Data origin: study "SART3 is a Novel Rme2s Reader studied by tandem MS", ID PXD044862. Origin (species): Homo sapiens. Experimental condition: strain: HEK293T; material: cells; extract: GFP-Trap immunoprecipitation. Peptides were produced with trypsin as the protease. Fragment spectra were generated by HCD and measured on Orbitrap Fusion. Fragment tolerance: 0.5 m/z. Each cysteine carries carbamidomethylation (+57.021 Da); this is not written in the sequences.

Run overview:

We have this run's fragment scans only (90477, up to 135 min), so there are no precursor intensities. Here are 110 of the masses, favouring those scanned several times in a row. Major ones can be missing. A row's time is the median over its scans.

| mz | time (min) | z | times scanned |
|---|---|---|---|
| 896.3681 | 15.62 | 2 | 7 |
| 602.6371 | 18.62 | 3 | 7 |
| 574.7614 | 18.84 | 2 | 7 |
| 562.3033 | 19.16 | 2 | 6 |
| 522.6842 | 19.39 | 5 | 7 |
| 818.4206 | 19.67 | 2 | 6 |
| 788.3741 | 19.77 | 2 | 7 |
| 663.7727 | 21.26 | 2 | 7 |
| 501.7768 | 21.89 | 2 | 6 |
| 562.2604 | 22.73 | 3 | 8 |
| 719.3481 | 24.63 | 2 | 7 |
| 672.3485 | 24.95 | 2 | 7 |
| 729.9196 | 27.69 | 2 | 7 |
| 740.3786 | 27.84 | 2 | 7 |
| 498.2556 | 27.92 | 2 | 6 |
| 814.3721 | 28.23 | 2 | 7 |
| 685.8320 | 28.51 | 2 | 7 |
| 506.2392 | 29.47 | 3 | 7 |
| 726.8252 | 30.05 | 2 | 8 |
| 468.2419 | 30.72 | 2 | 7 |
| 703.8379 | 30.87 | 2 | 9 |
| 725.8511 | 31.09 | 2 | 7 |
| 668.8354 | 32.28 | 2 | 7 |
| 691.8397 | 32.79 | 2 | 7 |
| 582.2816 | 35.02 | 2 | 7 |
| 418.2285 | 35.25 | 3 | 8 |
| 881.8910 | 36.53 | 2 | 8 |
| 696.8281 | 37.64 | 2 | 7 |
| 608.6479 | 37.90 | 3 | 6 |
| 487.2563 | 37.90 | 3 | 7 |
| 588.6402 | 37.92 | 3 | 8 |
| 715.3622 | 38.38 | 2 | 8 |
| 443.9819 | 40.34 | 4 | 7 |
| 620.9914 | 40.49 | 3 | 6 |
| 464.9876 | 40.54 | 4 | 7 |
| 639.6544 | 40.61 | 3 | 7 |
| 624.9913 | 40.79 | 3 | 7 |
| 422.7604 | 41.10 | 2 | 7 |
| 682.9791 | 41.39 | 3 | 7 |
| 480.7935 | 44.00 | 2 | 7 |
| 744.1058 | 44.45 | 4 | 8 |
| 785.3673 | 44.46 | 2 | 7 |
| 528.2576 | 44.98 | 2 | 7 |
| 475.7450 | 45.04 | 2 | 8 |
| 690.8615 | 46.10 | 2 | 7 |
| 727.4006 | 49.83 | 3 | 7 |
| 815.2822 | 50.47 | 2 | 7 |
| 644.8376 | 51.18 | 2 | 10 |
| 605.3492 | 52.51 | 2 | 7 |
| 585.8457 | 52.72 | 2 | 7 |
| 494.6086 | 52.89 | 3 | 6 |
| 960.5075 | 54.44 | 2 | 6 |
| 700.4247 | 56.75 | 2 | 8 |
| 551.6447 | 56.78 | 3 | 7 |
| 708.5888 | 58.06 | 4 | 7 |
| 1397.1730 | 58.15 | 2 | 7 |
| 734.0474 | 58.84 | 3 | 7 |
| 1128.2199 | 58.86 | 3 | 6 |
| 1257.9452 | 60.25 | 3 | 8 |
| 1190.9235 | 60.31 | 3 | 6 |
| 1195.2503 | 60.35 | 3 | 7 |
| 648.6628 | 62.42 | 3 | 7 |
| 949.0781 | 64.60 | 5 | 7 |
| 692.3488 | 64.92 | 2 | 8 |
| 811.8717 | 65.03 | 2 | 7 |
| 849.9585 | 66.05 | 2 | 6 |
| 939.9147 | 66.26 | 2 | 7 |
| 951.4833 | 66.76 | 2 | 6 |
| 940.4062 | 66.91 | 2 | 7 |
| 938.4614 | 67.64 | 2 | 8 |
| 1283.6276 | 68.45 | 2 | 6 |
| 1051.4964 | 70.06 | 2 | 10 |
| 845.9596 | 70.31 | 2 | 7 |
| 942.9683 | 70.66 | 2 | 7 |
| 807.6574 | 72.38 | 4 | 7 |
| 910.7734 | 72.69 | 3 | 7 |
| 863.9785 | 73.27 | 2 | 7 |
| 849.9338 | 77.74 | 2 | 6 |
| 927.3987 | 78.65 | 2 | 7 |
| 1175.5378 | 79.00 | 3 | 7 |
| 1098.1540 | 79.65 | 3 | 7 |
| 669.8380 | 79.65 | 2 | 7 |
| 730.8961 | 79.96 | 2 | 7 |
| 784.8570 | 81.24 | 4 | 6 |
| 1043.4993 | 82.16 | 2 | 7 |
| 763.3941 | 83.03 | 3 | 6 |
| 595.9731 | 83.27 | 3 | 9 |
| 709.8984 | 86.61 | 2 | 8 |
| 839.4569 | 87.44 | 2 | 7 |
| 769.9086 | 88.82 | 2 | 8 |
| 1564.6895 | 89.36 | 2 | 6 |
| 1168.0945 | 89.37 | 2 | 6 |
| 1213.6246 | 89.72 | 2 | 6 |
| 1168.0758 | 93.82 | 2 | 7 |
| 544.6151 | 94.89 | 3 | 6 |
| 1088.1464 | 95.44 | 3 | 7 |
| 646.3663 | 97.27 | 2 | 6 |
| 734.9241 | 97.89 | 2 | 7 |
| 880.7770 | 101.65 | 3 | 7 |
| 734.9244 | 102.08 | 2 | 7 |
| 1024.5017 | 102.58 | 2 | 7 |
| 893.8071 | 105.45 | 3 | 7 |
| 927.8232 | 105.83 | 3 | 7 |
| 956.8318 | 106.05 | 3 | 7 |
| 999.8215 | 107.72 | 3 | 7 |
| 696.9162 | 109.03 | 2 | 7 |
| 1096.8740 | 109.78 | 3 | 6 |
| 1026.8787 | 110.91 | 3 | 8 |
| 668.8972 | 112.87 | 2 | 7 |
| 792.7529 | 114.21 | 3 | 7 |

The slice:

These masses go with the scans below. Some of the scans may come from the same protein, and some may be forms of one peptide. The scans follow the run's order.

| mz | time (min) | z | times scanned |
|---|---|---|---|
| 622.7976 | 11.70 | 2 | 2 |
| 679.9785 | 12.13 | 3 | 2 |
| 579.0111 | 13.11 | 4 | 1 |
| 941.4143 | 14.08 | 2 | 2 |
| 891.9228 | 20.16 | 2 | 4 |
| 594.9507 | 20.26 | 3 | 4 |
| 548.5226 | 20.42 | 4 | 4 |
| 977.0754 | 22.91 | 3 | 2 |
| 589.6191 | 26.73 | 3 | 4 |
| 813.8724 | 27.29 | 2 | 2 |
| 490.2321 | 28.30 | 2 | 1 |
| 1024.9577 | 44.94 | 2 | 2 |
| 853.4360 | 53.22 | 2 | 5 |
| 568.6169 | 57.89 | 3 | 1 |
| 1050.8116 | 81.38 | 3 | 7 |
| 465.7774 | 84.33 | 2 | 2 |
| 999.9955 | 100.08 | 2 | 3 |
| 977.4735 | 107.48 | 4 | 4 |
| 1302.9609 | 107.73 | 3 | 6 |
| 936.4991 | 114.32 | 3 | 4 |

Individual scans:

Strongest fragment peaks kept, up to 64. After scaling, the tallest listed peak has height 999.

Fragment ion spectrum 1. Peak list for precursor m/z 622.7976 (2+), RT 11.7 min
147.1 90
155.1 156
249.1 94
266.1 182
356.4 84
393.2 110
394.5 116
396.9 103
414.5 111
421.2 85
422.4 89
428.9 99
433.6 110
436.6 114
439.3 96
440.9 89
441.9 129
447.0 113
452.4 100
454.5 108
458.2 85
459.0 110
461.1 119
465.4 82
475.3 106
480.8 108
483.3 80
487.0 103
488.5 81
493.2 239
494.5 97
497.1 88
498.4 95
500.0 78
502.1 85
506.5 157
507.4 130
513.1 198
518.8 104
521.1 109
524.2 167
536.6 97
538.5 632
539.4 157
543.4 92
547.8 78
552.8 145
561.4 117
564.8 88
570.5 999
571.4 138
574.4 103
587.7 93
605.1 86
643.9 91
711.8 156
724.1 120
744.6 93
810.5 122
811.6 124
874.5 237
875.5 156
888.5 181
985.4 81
ID: KLQPCHSSCK [0.70]; or none of these [0.30]
Identified fragments: 439.3 a4 | 147.1 y1

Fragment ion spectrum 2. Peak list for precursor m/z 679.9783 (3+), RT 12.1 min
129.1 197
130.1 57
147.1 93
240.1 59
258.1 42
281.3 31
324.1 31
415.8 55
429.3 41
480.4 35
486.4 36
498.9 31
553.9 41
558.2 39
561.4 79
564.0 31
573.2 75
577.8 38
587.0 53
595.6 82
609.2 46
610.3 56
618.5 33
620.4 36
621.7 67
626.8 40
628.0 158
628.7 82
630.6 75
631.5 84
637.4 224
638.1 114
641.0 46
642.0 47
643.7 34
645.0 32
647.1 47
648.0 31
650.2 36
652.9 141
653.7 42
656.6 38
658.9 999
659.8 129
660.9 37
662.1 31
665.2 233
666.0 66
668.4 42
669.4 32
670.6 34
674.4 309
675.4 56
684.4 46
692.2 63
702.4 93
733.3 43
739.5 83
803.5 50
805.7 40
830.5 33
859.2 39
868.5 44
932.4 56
ID: RM(ox)QEIEEM(ox)EKESGPGQK [0.99]
Identified fragments: 129.1 a1 or y1-H2O | 628.0 y16^3+ | 702.4 y7 | 147.1 y1 | 631.5 b16^3+ | 739.5 y13^2+ | 573.2 y6 | 932.4 b7 | 415.8 y8^2+ | 803.5 b6 | 733.3 b11^2+ | 429.3 y4 | 553.9 y10^2+ | 486.4 y5 | 480.4 y9^2+ | 830.5 y8 | 618.5 y11^2+

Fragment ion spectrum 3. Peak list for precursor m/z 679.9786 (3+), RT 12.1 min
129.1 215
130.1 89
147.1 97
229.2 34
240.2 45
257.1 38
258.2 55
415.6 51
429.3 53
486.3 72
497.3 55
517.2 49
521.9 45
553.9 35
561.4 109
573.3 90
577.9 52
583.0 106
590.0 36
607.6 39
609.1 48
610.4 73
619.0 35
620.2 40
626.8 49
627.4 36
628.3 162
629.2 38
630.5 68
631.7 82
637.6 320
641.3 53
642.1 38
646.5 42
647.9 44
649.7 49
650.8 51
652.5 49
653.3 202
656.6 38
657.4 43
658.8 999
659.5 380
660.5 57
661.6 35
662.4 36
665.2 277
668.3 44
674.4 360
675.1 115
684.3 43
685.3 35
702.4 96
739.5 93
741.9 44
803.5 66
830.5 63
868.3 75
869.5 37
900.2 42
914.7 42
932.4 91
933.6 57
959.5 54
The same precursor as scan 2 and at about the same time. The peaks in common include that scan's y4, y5, y6, y7, y8, y10^2+, y13^2+ and y16^3+.
ID: RM(ox)QEIEEM(ox)EKESGPGQK [0.99]
Identified fragments: 674.4 b5 | 129.1 a1 or y1-H2O | 628.3 y16^3+ | 561.4 b4 | 147.1 y1 | 702.4 y7 | 739.5 y13^2+ | 932.4 b7 | 573.3 y6 | 631.7 b16^3+ | 486.3 y5 | 803.5 b6 | 830.5 y8 | 933.6 b7 isotope | 258.2 y2-NH3 | 959.5 y9 | 429.3 y4 | 657.4 b5-NH3 | 553.9 y10^2+

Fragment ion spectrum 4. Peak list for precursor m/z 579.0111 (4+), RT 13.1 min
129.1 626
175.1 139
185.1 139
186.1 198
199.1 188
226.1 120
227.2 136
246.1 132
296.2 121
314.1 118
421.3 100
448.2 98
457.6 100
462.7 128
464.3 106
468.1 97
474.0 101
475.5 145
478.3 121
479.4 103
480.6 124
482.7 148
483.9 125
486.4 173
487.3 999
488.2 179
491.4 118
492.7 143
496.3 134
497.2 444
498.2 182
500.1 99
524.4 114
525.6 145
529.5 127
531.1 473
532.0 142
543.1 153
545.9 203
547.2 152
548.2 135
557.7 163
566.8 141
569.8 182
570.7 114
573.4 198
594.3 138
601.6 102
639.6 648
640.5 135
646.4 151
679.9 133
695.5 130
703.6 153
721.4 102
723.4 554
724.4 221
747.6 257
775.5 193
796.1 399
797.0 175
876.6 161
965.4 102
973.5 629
ID: AGRPDPEPSEPSKEDQESSDR [0.99]
Identified fragments: 639.6 y11^2+ | 129.1 b2 | 723.4 b7 | 531.1 y14^3+ | 497.2 b5 | 796.1 y14^2+ | 747.6 y13^2+ | 724.4 b7 isotope | 498.2 b5 isotope | 175.1 y1 | 594.3 b6 | 464.3 y4 | 721.4 y6 | 965.4 y8

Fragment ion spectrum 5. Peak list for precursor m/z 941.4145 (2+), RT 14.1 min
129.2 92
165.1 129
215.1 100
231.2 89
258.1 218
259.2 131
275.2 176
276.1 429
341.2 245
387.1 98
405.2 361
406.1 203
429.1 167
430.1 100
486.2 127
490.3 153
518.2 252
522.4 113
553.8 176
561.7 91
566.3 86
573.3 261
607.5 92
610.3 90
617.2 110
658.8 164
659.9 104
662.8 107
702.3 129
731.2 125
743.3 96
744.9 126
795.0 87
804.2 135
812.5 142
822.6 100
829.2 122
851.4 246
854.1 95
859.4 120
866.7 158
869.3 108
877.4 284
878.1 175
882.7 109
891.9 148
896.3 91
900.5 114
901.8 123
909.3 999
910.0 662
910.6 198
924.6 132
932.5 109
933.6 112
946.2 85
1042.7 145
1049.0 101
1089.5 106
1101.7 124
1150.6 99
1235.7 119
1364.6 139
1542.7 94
Compared with scan 2, the neutral mass is about 156.10 Da lighter. Shared peaks include that scan's y4, y5, y6, y7 and y10^2+.
ID: M(ox)QEIEEM(ox)EKESGPGQK [0.99]
Identified fragments: 276.1 b2 | 405.2 b3 | 573.3 y6 | 518.2 b4 | 258.1 b2-H2O or y2-NH3 | 553.8 y10^2+ | 275.2 y2 | 429.1 y4 | 490.3 a4 | 1364.6 y12 | 804.2 y14^2+ or b14^2+ | 702.3 y7 | 486.2 y5 | 1235.7 y11 | 932.5 precursor-H2O^2+ | 1089.5 y10-NH3 | 387.1 b3-H2O | 129.2 y1-H2O

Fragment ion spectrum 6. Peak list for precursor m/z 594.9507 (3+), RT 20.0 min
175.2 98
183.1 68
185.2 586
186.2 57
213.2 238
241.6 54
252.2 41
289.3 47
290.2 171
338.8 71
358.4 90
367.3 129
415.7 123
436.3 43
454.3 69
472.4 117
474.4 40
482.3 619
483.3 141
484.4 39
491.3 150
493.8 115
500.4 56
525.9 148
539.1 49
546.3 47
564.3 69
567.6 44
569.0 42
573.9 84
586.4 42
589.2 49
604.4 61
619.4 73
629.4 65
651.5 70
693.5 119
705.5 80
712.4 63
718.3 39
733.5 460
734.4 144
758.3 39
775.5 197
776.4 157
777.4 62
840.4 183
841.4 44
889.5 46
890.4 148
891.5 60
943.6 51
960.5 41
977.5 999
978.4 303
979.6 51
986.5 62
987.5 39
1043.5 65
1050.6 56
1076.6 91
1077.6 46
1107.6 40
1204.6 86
ID: RGGPGGPPGPLM(ox)EQM(ox)GGR [0.99]
Identified fragments: 482.3 b6 | 733.5 b9 | 213.2 b5^2+ | 840.4 y7 | 290.2 b7^2+ | 525.9 y9^2+ | 734.4 b9 isotope | 483.3 b6 isotope | 367.3 b9^2+ | 415.7 b10^2+ | 693.5 y6 | 472.4 b11^2+ | 175.2 y1 | 358.4 b9-H2O^2+ | 1204.6 y11 | 338.8 b8^2+ | 651.5 y12^2+ | 564.3 y5 | 454.3 a6 | 1050.6 y9 | 943.6 b11 | 289.3 y3 | 841.4 y7 isotope | 436.3 y4 | 1107.6 y10

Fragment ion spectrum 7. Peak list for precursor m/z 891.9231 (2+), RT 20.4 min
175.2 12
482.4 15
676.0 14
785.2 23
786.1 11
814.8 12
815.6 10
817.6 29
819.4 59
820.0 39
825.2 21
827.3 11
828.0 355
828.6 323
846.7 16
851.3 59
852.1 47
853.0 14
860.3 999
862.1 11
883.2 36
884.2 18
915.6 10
ID: RGGPGGPPGPLM(ox)EQM(ox)GGR [0.60]; or none of these [0.40]
Identified fragments: 883.2 precursor-H2O^2+ | 175.2 y1

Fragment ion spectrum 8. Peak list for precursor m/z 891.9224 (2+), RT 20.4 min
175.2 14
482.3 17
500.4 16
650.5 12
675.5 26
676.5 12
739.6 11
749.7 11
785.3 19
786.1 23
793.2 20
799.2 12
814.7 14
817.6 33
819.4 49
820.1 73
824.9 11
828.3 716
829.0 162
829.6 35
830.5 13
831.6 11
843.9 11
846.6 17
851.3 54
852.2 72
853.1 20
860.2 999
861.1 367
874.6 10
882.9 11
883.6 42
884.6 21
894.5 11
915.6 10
ID: RGGPGGPPGPLM(ox)EQM(ox)GGR [0.90]
Identified fragments: 675.5 y6-H2O

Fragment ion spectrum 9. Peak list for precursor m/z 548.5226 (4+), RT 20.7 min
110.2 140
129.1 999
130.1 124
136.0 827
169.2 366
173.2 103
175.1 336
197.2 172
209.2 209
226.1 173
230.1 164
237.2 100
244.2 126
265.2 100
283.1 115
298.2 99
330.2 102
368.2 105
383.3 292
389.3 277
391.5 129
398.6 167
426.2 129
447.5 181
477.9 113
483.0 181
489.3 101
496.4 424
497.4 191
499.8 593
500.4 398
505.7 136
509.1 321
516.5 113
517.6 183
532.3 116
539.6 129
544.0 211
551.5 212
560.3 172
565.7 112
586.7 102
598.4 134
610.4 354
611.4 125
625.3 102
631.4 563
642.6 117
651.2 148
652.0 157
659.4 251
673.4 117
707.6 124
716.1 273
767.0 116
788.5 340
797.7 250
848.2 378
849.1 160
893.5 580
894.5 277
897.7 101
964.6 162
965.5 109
ID: GDKPVTYEEAHAPHYIAHR [0.99]
Identified fragments: 136.0 Y immonium | 893.5 y7 | 631.4 y16^3+ | 496.4 y4 | 848.2 y14^2+ | 175.1 y1 | 383.3 y3 | 894.5 y7 isotope | 716.1 y12^2+ | 659.4 y5 | 797.7 y13^2+ | 551.5 y9^2+ | 447.5 y7^2+ | 483.0 y8^2+ | 964.6 y8 | 110.2 H immonium | 598.4 b6 | 767.0 b14^2+ | 965.5 y8 isotope | 173.2 b2 | 330.2 y5^2+ | 897.7 y15^2+

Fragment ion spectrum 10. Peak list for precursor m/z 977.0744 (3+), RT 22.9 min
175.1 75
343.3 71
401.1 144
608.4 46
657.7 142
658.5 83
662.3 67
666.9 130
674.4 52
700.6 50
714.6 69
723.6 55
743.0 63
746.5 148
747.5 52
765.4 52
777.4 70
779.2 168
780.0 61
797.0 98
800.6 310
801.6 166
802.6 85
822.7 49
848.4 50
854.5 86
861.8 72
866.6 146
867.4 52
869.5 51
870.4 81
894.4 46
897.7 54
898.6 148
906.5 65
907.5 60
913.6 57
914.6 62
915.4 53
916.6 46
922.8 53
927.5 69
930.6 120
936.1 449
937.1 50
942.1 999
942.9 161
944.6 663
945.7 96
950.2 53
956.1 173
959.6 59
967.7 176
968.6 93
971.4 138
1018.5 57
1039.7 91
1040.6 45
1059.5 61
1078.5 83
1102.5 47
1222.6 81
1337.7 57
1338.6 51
ID: KREEEEEEEGSIM(ox)N(deam)GSTAEDEEQTR [0.98]
Identified fragments: 936.1 y17^2+ | 971.4 precursor-H2O^3+ | 666.9 b11^2+ | 930.6 b7 | 797.0 b13^2+ | 854.5 b14^2+ | 1078.5 y9 | 1222.6 y11 | 175.1 y1 | 777.4 y6 | 714.6 b12-H2O^2+ | 662.3 y5 | 906.5 y7 | 743.0 y13^2+ | 1059.5 b8 | 959.6 y8-H2O | 1337.7 y12 | 723.6 b12^2+ | 1338.6 y12 isotope

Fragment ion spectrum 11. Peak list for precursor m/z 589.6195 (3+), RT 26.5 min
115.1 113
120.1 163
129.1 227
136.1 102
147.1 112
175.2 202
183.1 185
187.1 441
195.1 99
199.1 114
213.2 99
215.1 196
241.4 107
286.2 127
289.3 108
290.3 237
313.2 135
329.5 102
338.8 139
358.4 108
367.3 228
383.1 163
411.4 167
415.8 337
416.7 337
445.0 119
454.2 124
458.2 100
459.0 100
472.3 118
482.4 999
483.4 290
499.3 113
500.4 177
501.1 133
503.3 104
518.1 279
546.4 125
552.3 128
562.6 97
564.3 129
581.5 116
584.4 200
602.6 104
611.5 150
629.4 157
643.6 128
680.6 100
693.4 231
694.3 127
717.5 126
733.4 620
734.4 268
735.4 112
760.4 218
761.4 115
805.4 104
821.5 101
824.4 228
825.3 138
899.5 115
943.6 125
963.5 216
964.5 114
Against scan 6, the neutral mass is about 15.99 Da lighter. The peaks in common include that scan's b9^2+, b10^2+, b11, b11^2+, y1, y3, y5 and y6. Shifted by that mass, divided by the ion's charge: scan 6's y7 to 824.4, y9^2+ to 518.1, y12^2+ to 643.6.
ID: RGGPGGPPGPLMEQM(ox)GGR [0.99]
Identified fragments: 482.4 b6 | 733.4 b9 | 415.8 b10^2+ | 483.4 b6 isotope | 518.1 y9^2+ | 734.4 b9 isotope | 290.3 b7^2+ | 693.4 y6 | 824.4 y7 | 367.3 b9^2+ | 129.1 a1 | 175.2 y1 | 215.1 y2-NH3 | 338.8 b8^2+ | 825.3 y7 isotope | 564.3 y5 | 643.6 y12^2+ | 694.3 y6 isotope | 546.4 y10^2+ | 943.6 b11 | 472.3 b11^2+ | 358.4 b9-H2O^2+ | 289.3 y3 | 602.6 b13^2+ | 213.2 b5^2+

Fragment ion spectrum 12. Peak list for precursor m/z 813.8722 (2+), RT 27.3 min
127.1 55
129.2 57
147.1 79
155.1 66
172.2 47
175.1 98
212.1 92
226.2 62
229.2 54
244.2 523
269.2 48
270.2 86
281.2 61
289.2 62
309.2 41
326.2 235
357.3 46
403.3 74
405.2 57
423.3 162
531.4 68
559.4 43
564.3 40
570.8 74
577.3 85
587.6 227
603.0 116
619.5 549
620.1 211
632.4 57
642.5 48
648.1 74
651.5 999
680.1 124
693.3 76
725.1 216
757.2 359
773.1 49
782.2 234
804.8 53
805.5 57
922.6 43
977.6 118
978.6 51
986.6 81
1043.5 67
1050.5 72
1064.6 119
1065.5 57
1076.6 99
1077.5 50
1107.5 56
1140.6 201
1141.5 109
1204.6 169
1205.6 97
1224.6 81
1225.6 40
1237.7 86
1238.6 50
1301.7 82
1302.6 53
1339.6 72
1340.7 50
Relative to scan 11, this peptide measures about 140.11 Da lighter. The peaks in common include scan 11's y1, y3, y5 and y6.
ID: GGPGGPPGPLM(ox)EQM(ox)GGR [0.99]
Identified fragments: 651.5 y12^2+ | 757.2 y15^2+ | 326.2 b5 | 1204.6 y11 | 423.3 b6 | 680.1 y13^2+ | 603.0 y11^2+ | 175.1 y1 | 1205.6 y11 isotope | 212.1 b3 | 577.3 b8 | 1301.7 y12 | 693.3 y6 | 1050.5 y9 | 289.2 y3 | 405.2 b6-H2O | 1107.5 y10 | 1302.6 y12 isotope | 269.2 b4 | 559.4 b8-H2O | 309.2 b5-NH3 | 564.3 y5

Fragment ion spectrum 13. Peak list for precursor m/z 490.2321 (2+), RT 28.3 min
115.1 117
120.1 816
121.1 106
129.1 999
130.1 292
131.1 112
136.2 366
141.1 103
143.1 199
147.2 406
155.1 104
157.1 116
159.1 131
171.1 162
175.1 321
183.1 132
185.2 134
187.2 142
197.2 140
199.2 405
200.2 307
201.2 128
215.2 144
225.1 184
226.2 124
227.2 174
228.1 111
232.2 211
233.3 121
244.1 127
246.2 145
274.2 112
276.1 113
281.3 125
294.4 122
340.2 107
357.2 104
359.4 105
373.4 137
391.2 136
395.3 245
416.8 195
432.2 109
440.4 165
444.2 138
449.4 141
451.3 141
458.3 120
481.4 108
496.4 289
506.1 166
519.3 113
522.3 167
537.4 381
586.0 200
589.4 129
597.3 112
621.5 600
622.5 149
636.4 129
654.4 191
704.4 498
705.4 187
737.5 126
ID: M(ox)NPYVPDK [0.60]; or none of these [0.40]
Identified fragments: 129.1 y1-H2O | 120.1 a1 | 621.5 y5 | 147.2 y1 | 136.2 Y immonium | 522.3 b4 | 622.5 y5 isotope | 458.3 y4 | 481.4 precursor-H2O^2+ | 359.4 y3 or b3

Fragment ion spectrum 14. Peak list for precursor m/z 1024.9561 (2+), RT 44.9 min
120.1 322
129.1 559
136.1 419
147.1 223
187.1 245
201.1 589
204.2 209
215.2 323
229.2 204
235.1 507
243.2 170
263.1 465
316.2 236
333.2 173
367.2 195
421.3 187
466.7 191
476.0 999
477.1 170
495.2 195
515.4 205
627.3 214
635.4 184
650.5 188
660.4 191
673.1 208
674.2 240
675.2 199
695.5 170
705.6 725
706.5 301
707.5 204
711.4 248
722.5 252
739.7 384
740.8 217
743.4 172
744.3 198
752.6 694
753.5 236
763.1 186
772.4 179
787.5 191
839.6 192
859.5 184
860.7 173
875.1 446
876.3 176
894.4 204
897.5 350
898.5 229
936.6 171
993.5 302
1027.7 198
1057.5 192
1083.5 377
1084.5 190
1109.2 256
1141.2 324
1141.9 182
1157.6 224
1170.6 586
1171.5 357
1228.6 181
ID: VYVADNCGLYAQAEM(ox)SNK [0.90]
Identified fragments: 1170.6 y10 | 129.1 y1-H2O | 235.1 a2 | 263.1 b2 | 136.1 Y immonium | 1171.5 y10 isotope | 147.1 y1 | 894.4 y8 | 495.2 y4 | 1057.5 y9 | 243.2 y2-H2O | 695.5 y6

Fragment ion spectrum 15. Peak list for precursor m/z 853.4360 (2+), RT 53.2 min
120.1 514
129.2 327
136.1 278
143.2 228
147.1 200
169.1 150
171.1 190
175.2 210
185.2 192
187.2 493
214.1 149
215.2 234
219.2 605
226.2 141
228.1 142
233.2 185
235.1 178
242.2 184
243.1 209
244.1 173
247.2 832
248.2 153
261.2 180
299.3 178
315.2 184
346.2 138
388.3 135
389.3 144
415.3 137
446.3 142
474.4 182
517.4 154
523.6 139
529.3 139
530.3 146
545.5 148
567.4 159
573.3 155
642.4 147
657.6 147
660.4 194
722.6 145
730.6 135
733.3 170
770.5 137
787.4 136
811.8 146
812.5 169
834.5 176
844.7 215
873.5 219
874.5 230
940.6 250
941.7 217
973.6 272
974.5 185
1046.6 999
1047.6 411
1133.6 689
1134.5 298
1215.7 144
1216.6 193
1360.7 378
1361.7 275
ID: VFVGGLSPDTSEEQIK [0.99]
Identified fragments: 1046.6 y9 | 247.2 b2 | 1133.6 y10 | 219.2 a2 | 120.1 F immonium | 1047.6 y9 isotope | 1360.7 y13 | 129.2 y1-H2O | 1134.5 y10 isotope | 1361.7 y13 isotope | 973.6 b10 | 844.7 precursor-H2O^2+ | 147.1 y1 | 660.4 b7 | 974.5 b10 isotope | 242.2 y2-H2O | 834.5 y7 | 733.3 y6 | 567.4 y10^2+ | 573.3 b6 | 517.4 y4 | 545.5 a6 | 642.4 b7-H2O | 346.2 b3 | 730.6 y14^2+ | 388.3 y3

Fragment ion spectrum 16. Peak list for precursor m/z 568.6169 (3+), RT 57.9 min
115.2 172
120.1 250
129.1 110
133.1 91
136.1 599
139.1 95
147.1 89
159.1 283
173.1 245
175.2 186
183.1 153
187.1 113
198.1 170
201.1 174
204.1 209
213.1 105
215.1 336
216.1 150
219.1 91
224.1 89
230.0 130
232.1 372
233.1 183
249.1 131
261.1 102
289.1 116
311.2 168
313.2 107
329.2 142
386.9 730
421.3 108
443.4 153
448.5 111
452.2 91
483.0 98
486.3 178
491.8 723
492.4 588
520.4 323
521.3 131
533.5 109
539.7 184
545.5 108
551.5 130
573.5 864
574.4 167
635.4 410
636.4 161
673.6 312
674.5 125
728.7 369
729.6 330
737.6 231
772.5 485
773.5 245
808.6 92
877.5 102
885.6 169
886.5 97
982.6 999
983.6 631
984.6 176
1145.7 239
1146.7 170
ID: ATGKDSPCLSIAGPSSR [0.60]; or none of these [0.40]
Identified fragments: 492.4 y14^3+ | 673.6 y13^2+ | 173.1 b2 | 175.2 y1 | 329.2 b7^2+ | 230.0 b3

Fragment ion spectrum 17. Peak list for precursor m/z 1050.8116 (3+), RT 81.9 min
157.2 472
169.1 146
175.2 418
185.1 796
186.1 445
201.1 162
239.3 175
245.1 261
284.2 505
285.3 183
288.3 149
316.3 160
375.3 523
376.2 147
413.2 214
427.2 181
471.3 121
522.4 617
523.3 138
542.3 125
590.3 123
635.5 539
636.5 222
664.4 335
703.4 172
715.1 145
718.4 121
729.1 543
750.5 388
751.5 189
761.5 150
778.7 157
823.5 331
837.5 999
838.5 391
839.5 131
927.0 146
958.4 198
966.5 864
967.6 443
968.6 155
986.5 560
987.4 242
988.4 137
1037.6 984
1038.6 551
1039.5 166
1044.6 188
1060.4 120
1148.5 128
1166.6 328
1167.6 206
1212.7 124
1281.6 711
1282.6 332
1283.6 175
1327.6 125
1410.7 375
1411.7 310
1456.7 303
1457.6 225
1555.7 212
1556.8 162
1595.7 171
ID: not identified

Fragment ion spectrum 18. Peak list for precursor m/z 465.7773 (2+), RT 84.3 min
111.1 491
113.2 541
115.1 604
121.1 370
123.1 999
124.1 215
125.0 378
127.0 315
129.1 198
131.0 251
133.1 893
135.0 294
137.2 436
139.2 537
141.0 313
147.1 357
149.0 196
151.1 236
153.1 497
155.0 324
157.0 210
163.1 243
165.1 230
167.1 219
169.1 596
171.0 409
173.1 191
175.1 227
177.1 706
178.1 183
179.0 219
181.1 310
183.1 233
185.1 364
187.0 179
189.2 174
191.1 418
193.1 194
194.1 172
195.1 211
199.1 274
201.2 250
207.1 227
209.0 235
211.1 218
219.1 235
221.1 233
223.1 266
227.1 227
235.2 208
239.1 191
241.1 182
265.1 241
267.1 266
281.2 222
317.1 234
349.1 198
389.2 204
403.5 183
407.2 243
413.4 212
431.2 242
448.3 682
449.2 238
ID: NSSVIVRR [0.60]; or none of these [0.40]
Identified fragments: 175.1 y1

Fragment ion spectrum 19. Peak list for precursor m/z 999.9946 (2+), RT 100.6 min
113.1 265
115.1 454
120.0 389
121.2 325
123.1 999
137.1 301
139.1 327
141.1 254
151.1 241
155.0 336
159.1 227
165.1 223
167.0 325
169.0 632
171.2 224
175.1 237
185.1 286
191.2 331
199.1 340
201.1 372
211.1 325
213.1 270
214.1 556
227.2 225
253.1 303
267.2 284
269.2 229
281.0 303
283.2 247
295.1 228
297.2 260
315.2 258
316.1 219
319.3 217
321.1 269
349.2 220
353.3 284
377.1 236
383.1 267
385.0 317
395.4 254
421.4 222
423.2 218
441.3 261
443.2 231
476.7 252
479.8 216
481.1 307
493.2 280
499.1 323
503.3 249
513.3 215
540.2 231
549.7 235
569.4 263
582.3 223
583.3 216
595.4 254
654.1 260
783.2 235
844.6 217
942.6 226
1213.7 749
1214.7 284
ID: FM(ox)WGTFPGCLADQLVLK [0.60]; or none of these [0.40]
Identified fragments: 1213.7 y11 | 481.1 b3 | 1214.7 y11 isotope | 267.2 a2 | 295.1 b2 | 159.1 W immonium | 582.3 y5-H2O

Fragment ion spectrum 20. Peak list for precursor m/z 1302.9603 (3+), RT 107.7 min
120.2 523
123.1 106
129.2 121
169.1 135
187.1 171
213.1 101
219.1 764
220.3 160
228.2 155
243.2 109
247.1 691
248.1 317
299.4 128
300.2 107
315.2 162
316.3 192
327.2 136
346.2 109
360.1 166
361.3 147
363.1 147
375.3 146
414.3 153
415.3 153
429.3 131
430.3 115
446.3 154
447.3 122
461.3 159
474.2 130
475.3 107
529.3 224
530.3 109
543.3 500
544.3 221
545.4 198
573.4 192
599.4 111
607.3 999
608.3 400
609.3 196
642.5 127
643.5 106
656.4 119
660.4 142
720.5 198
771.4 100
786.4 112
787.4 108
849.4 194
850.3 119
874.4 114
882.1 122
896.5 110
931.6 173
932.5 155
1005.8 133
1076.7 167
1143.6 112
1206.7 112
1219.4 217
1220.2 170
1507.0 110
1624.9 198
ID: VFVGGLSPDTSEEQIKEYFGAFGEIENIELPM(ox)DTK with an M+1 precursor [0.85]; or none of these [0.15]
Identified fragments: 607.3 y5 | 219.1 a2 | 247.1 b2 | 120.2 F immonium | 608.3 y5 isotope | 720.5 y6 | 849.4 y7 | 573.4 b6 | 1076.7 y9 | 363.1 y3 | 375.3 a4 | 660.4 b7 | 642.5 b7-H2O | 129.2 y1-H2O | 850.3 y7 isotope | 346.2 b3

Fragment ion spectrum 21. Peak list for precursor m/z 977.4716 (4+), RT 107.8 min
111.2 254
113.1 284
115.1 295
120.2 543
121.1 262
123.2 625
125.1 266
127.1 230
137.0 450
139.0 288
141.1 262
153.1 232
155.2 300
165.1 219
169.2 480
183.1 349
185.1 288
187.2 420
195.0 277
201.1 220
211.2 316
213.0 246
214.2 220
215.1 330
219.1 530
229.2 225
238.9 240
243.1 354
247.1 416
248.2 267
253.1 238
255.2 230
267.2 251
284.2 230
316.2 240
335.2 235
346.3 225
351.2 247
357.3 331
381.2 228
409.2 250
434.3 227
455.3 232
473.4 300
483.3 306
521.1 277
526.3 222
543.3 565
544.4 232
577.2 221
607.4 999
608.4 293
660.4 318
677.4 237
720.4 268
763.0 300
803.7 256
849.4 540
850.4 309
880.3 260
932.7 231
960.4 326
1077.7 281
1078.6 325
ID: VFVGGLSPDTSEEQIKEYFGAFGEIENIELPM(ox)DTK with an M+1 precursor [0.45]; or VFVGGLSPDTSEEQIKEYFGAFGEIEN(deam)IELPM(ox)DTK [0.10]; or none of these [0.45]
A deamidated peptide is hard to tell from a heavier isotope of the unmodified one.
Identified fragments, assuming the first: 607.4 y5 | 120.2 F immonium | 849.4 y7 | 219.1 a2 | 247.1 b2 | 660.4 b7 | 850.4 y7 isotope | 608.4 y5 isotope | 720.4 y6 | 229.2 b2-H2O | 346.3 b3

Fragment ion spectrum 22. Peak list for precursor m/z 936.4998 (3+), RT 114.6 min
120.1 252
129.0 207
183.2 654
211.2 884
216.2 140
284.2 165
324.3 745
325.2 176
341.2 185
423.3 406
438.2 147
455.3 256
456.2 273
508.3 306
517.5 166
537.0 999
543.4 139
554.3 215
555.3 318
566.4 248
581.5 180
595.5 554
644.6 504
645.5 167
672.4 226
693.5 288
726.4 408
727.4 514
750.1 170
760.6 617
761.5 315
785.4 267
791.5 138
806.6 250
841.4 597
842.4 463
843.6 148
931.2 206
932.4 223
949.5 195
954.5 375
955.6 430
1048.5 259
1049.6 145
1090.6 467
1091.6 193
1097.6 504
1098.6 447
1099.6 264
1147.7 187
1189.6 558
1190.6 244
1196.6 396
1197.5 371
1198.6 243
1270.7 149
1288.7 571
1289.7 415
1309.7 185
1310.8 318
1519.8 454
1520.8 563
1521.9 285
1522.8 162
ID: VSPVSIPAEQKTGIPIGLSSSYSHSHK with an M+1 precursor [0.50]; or none of these [0.50]
Identified fragments: 1189.6 y11 | 595.5 y5 or y11^2+ | 1097.6 b22-H2O^2+ | 423.3 y7^2+ | 1310.8 y25^2+ | 508.3 y4 | 785.4 y15^2+ | 1190.6 y11 isotope | 932.4 y8 | 129.0 y1-H2O | 284.2 y2 or b3

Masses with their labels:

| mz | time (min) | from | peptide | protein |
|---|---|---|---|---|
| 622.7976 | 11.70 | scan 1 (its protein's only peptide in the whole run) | KLQPCHSSCK (uncertain) | PCSK5, if the peptide is right (rests on one peptide) |
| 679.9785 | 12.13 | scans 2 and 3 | RM(ox)QEIEEM(ox)EKESGPGQK | SRPK1 |
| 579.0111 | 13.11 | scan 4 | AGRPDPEPSEPSKEDQESSDR | CRACD |
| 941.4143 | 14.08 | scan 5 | M(ox)QEIEEM(ox)EKESGPGQK | SRPK1 |
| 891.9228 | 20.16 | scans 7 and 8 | RGGPGGPPGPLM(ox)EQM(ox)GGR | EWSR1 |
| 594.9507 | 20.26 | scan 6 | RGGPGGPPGPLM(ox)EQM(ox)GGR | EWSR1 |
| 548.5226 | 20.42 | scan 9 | GDKPVTYEEAHAPHYIAHR | MRPS24 |
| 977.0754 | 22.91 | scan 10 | KREEEEEEEGSIM(ox)N(deam)GSTAEDEEQTR | NEXN |
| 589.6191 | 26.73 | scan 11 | RGGPGGPPGPLMEQM(ox)GGR | EWSR1 |
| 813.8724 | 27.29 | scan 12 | GGPGGPPGPLM(ox)EQM(ox)GGR | EWSR1 |
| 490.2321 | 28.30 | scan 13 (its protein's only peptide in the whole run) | M(ox)NPYVPDK (uncertain) | EML5, if the peptide is right (rests on one peptide) |
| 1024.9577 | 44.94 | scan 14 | VYVADNCGLYAQAEM(ox)SNK | MRM3 |
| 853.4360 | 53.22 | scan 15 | VFVGGLSPDTSEEQIK | HNRNPDL |
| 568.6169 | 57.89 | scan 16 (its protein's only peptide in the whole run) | ATGKDSPCLSIAGPSSR (uncertain) | BTBD8, if the peptide is right (rests on one peptide) |
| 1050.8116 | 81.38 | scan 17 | not assigned | - |
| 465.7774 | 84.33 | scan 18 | NSSVIVRR (uncertain) | RBBP6, if the peptide is right |
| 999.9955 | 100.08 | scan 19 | FM(ox)WGTFPGCLADQLVLK (uncertain) | MRPS24, if the peptide is right |
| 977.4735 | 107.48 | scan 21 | VFVGGLSPDTSEEQIKEYFGAFGEIENIELPM(ox)DTK with an M+1 precursor (only a guess) | HNRNPDL, if the peptide is right |
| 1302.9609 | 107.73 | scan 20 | VFVGGLSPDTSEEQIKEYFGAFGEIENIELPM(ox)DTK with an M+1 precursor | HNRNPDL |
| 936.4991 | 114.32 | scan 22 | VSPVSIPAEQKTGIPIGLSSSYSHSHK with an M+1 precursor (uncertain) | - |

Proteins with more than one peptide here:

- Scans 2, 3 and 5: 2 peptides of SRSF protein kinase 1 (SRPK1, Q96SB4). These scans cover residues 285-301 of its 655 residues.
- Scans 6, 8, 11 and 12: 2 peptides of RNA-binding protein EWS (EWSR1, Q01844). These scans cover residues 615-632 of its 656 residues. Scan 7 may belong here too.
- Scans 15 and 20: 2 peptides of Heterogeneous nuclear ribonucleoprotein D-like (HNRNPDL, O14979). These scans cover residues 235-269 of its 420 residues. Scan 21 may belong here too.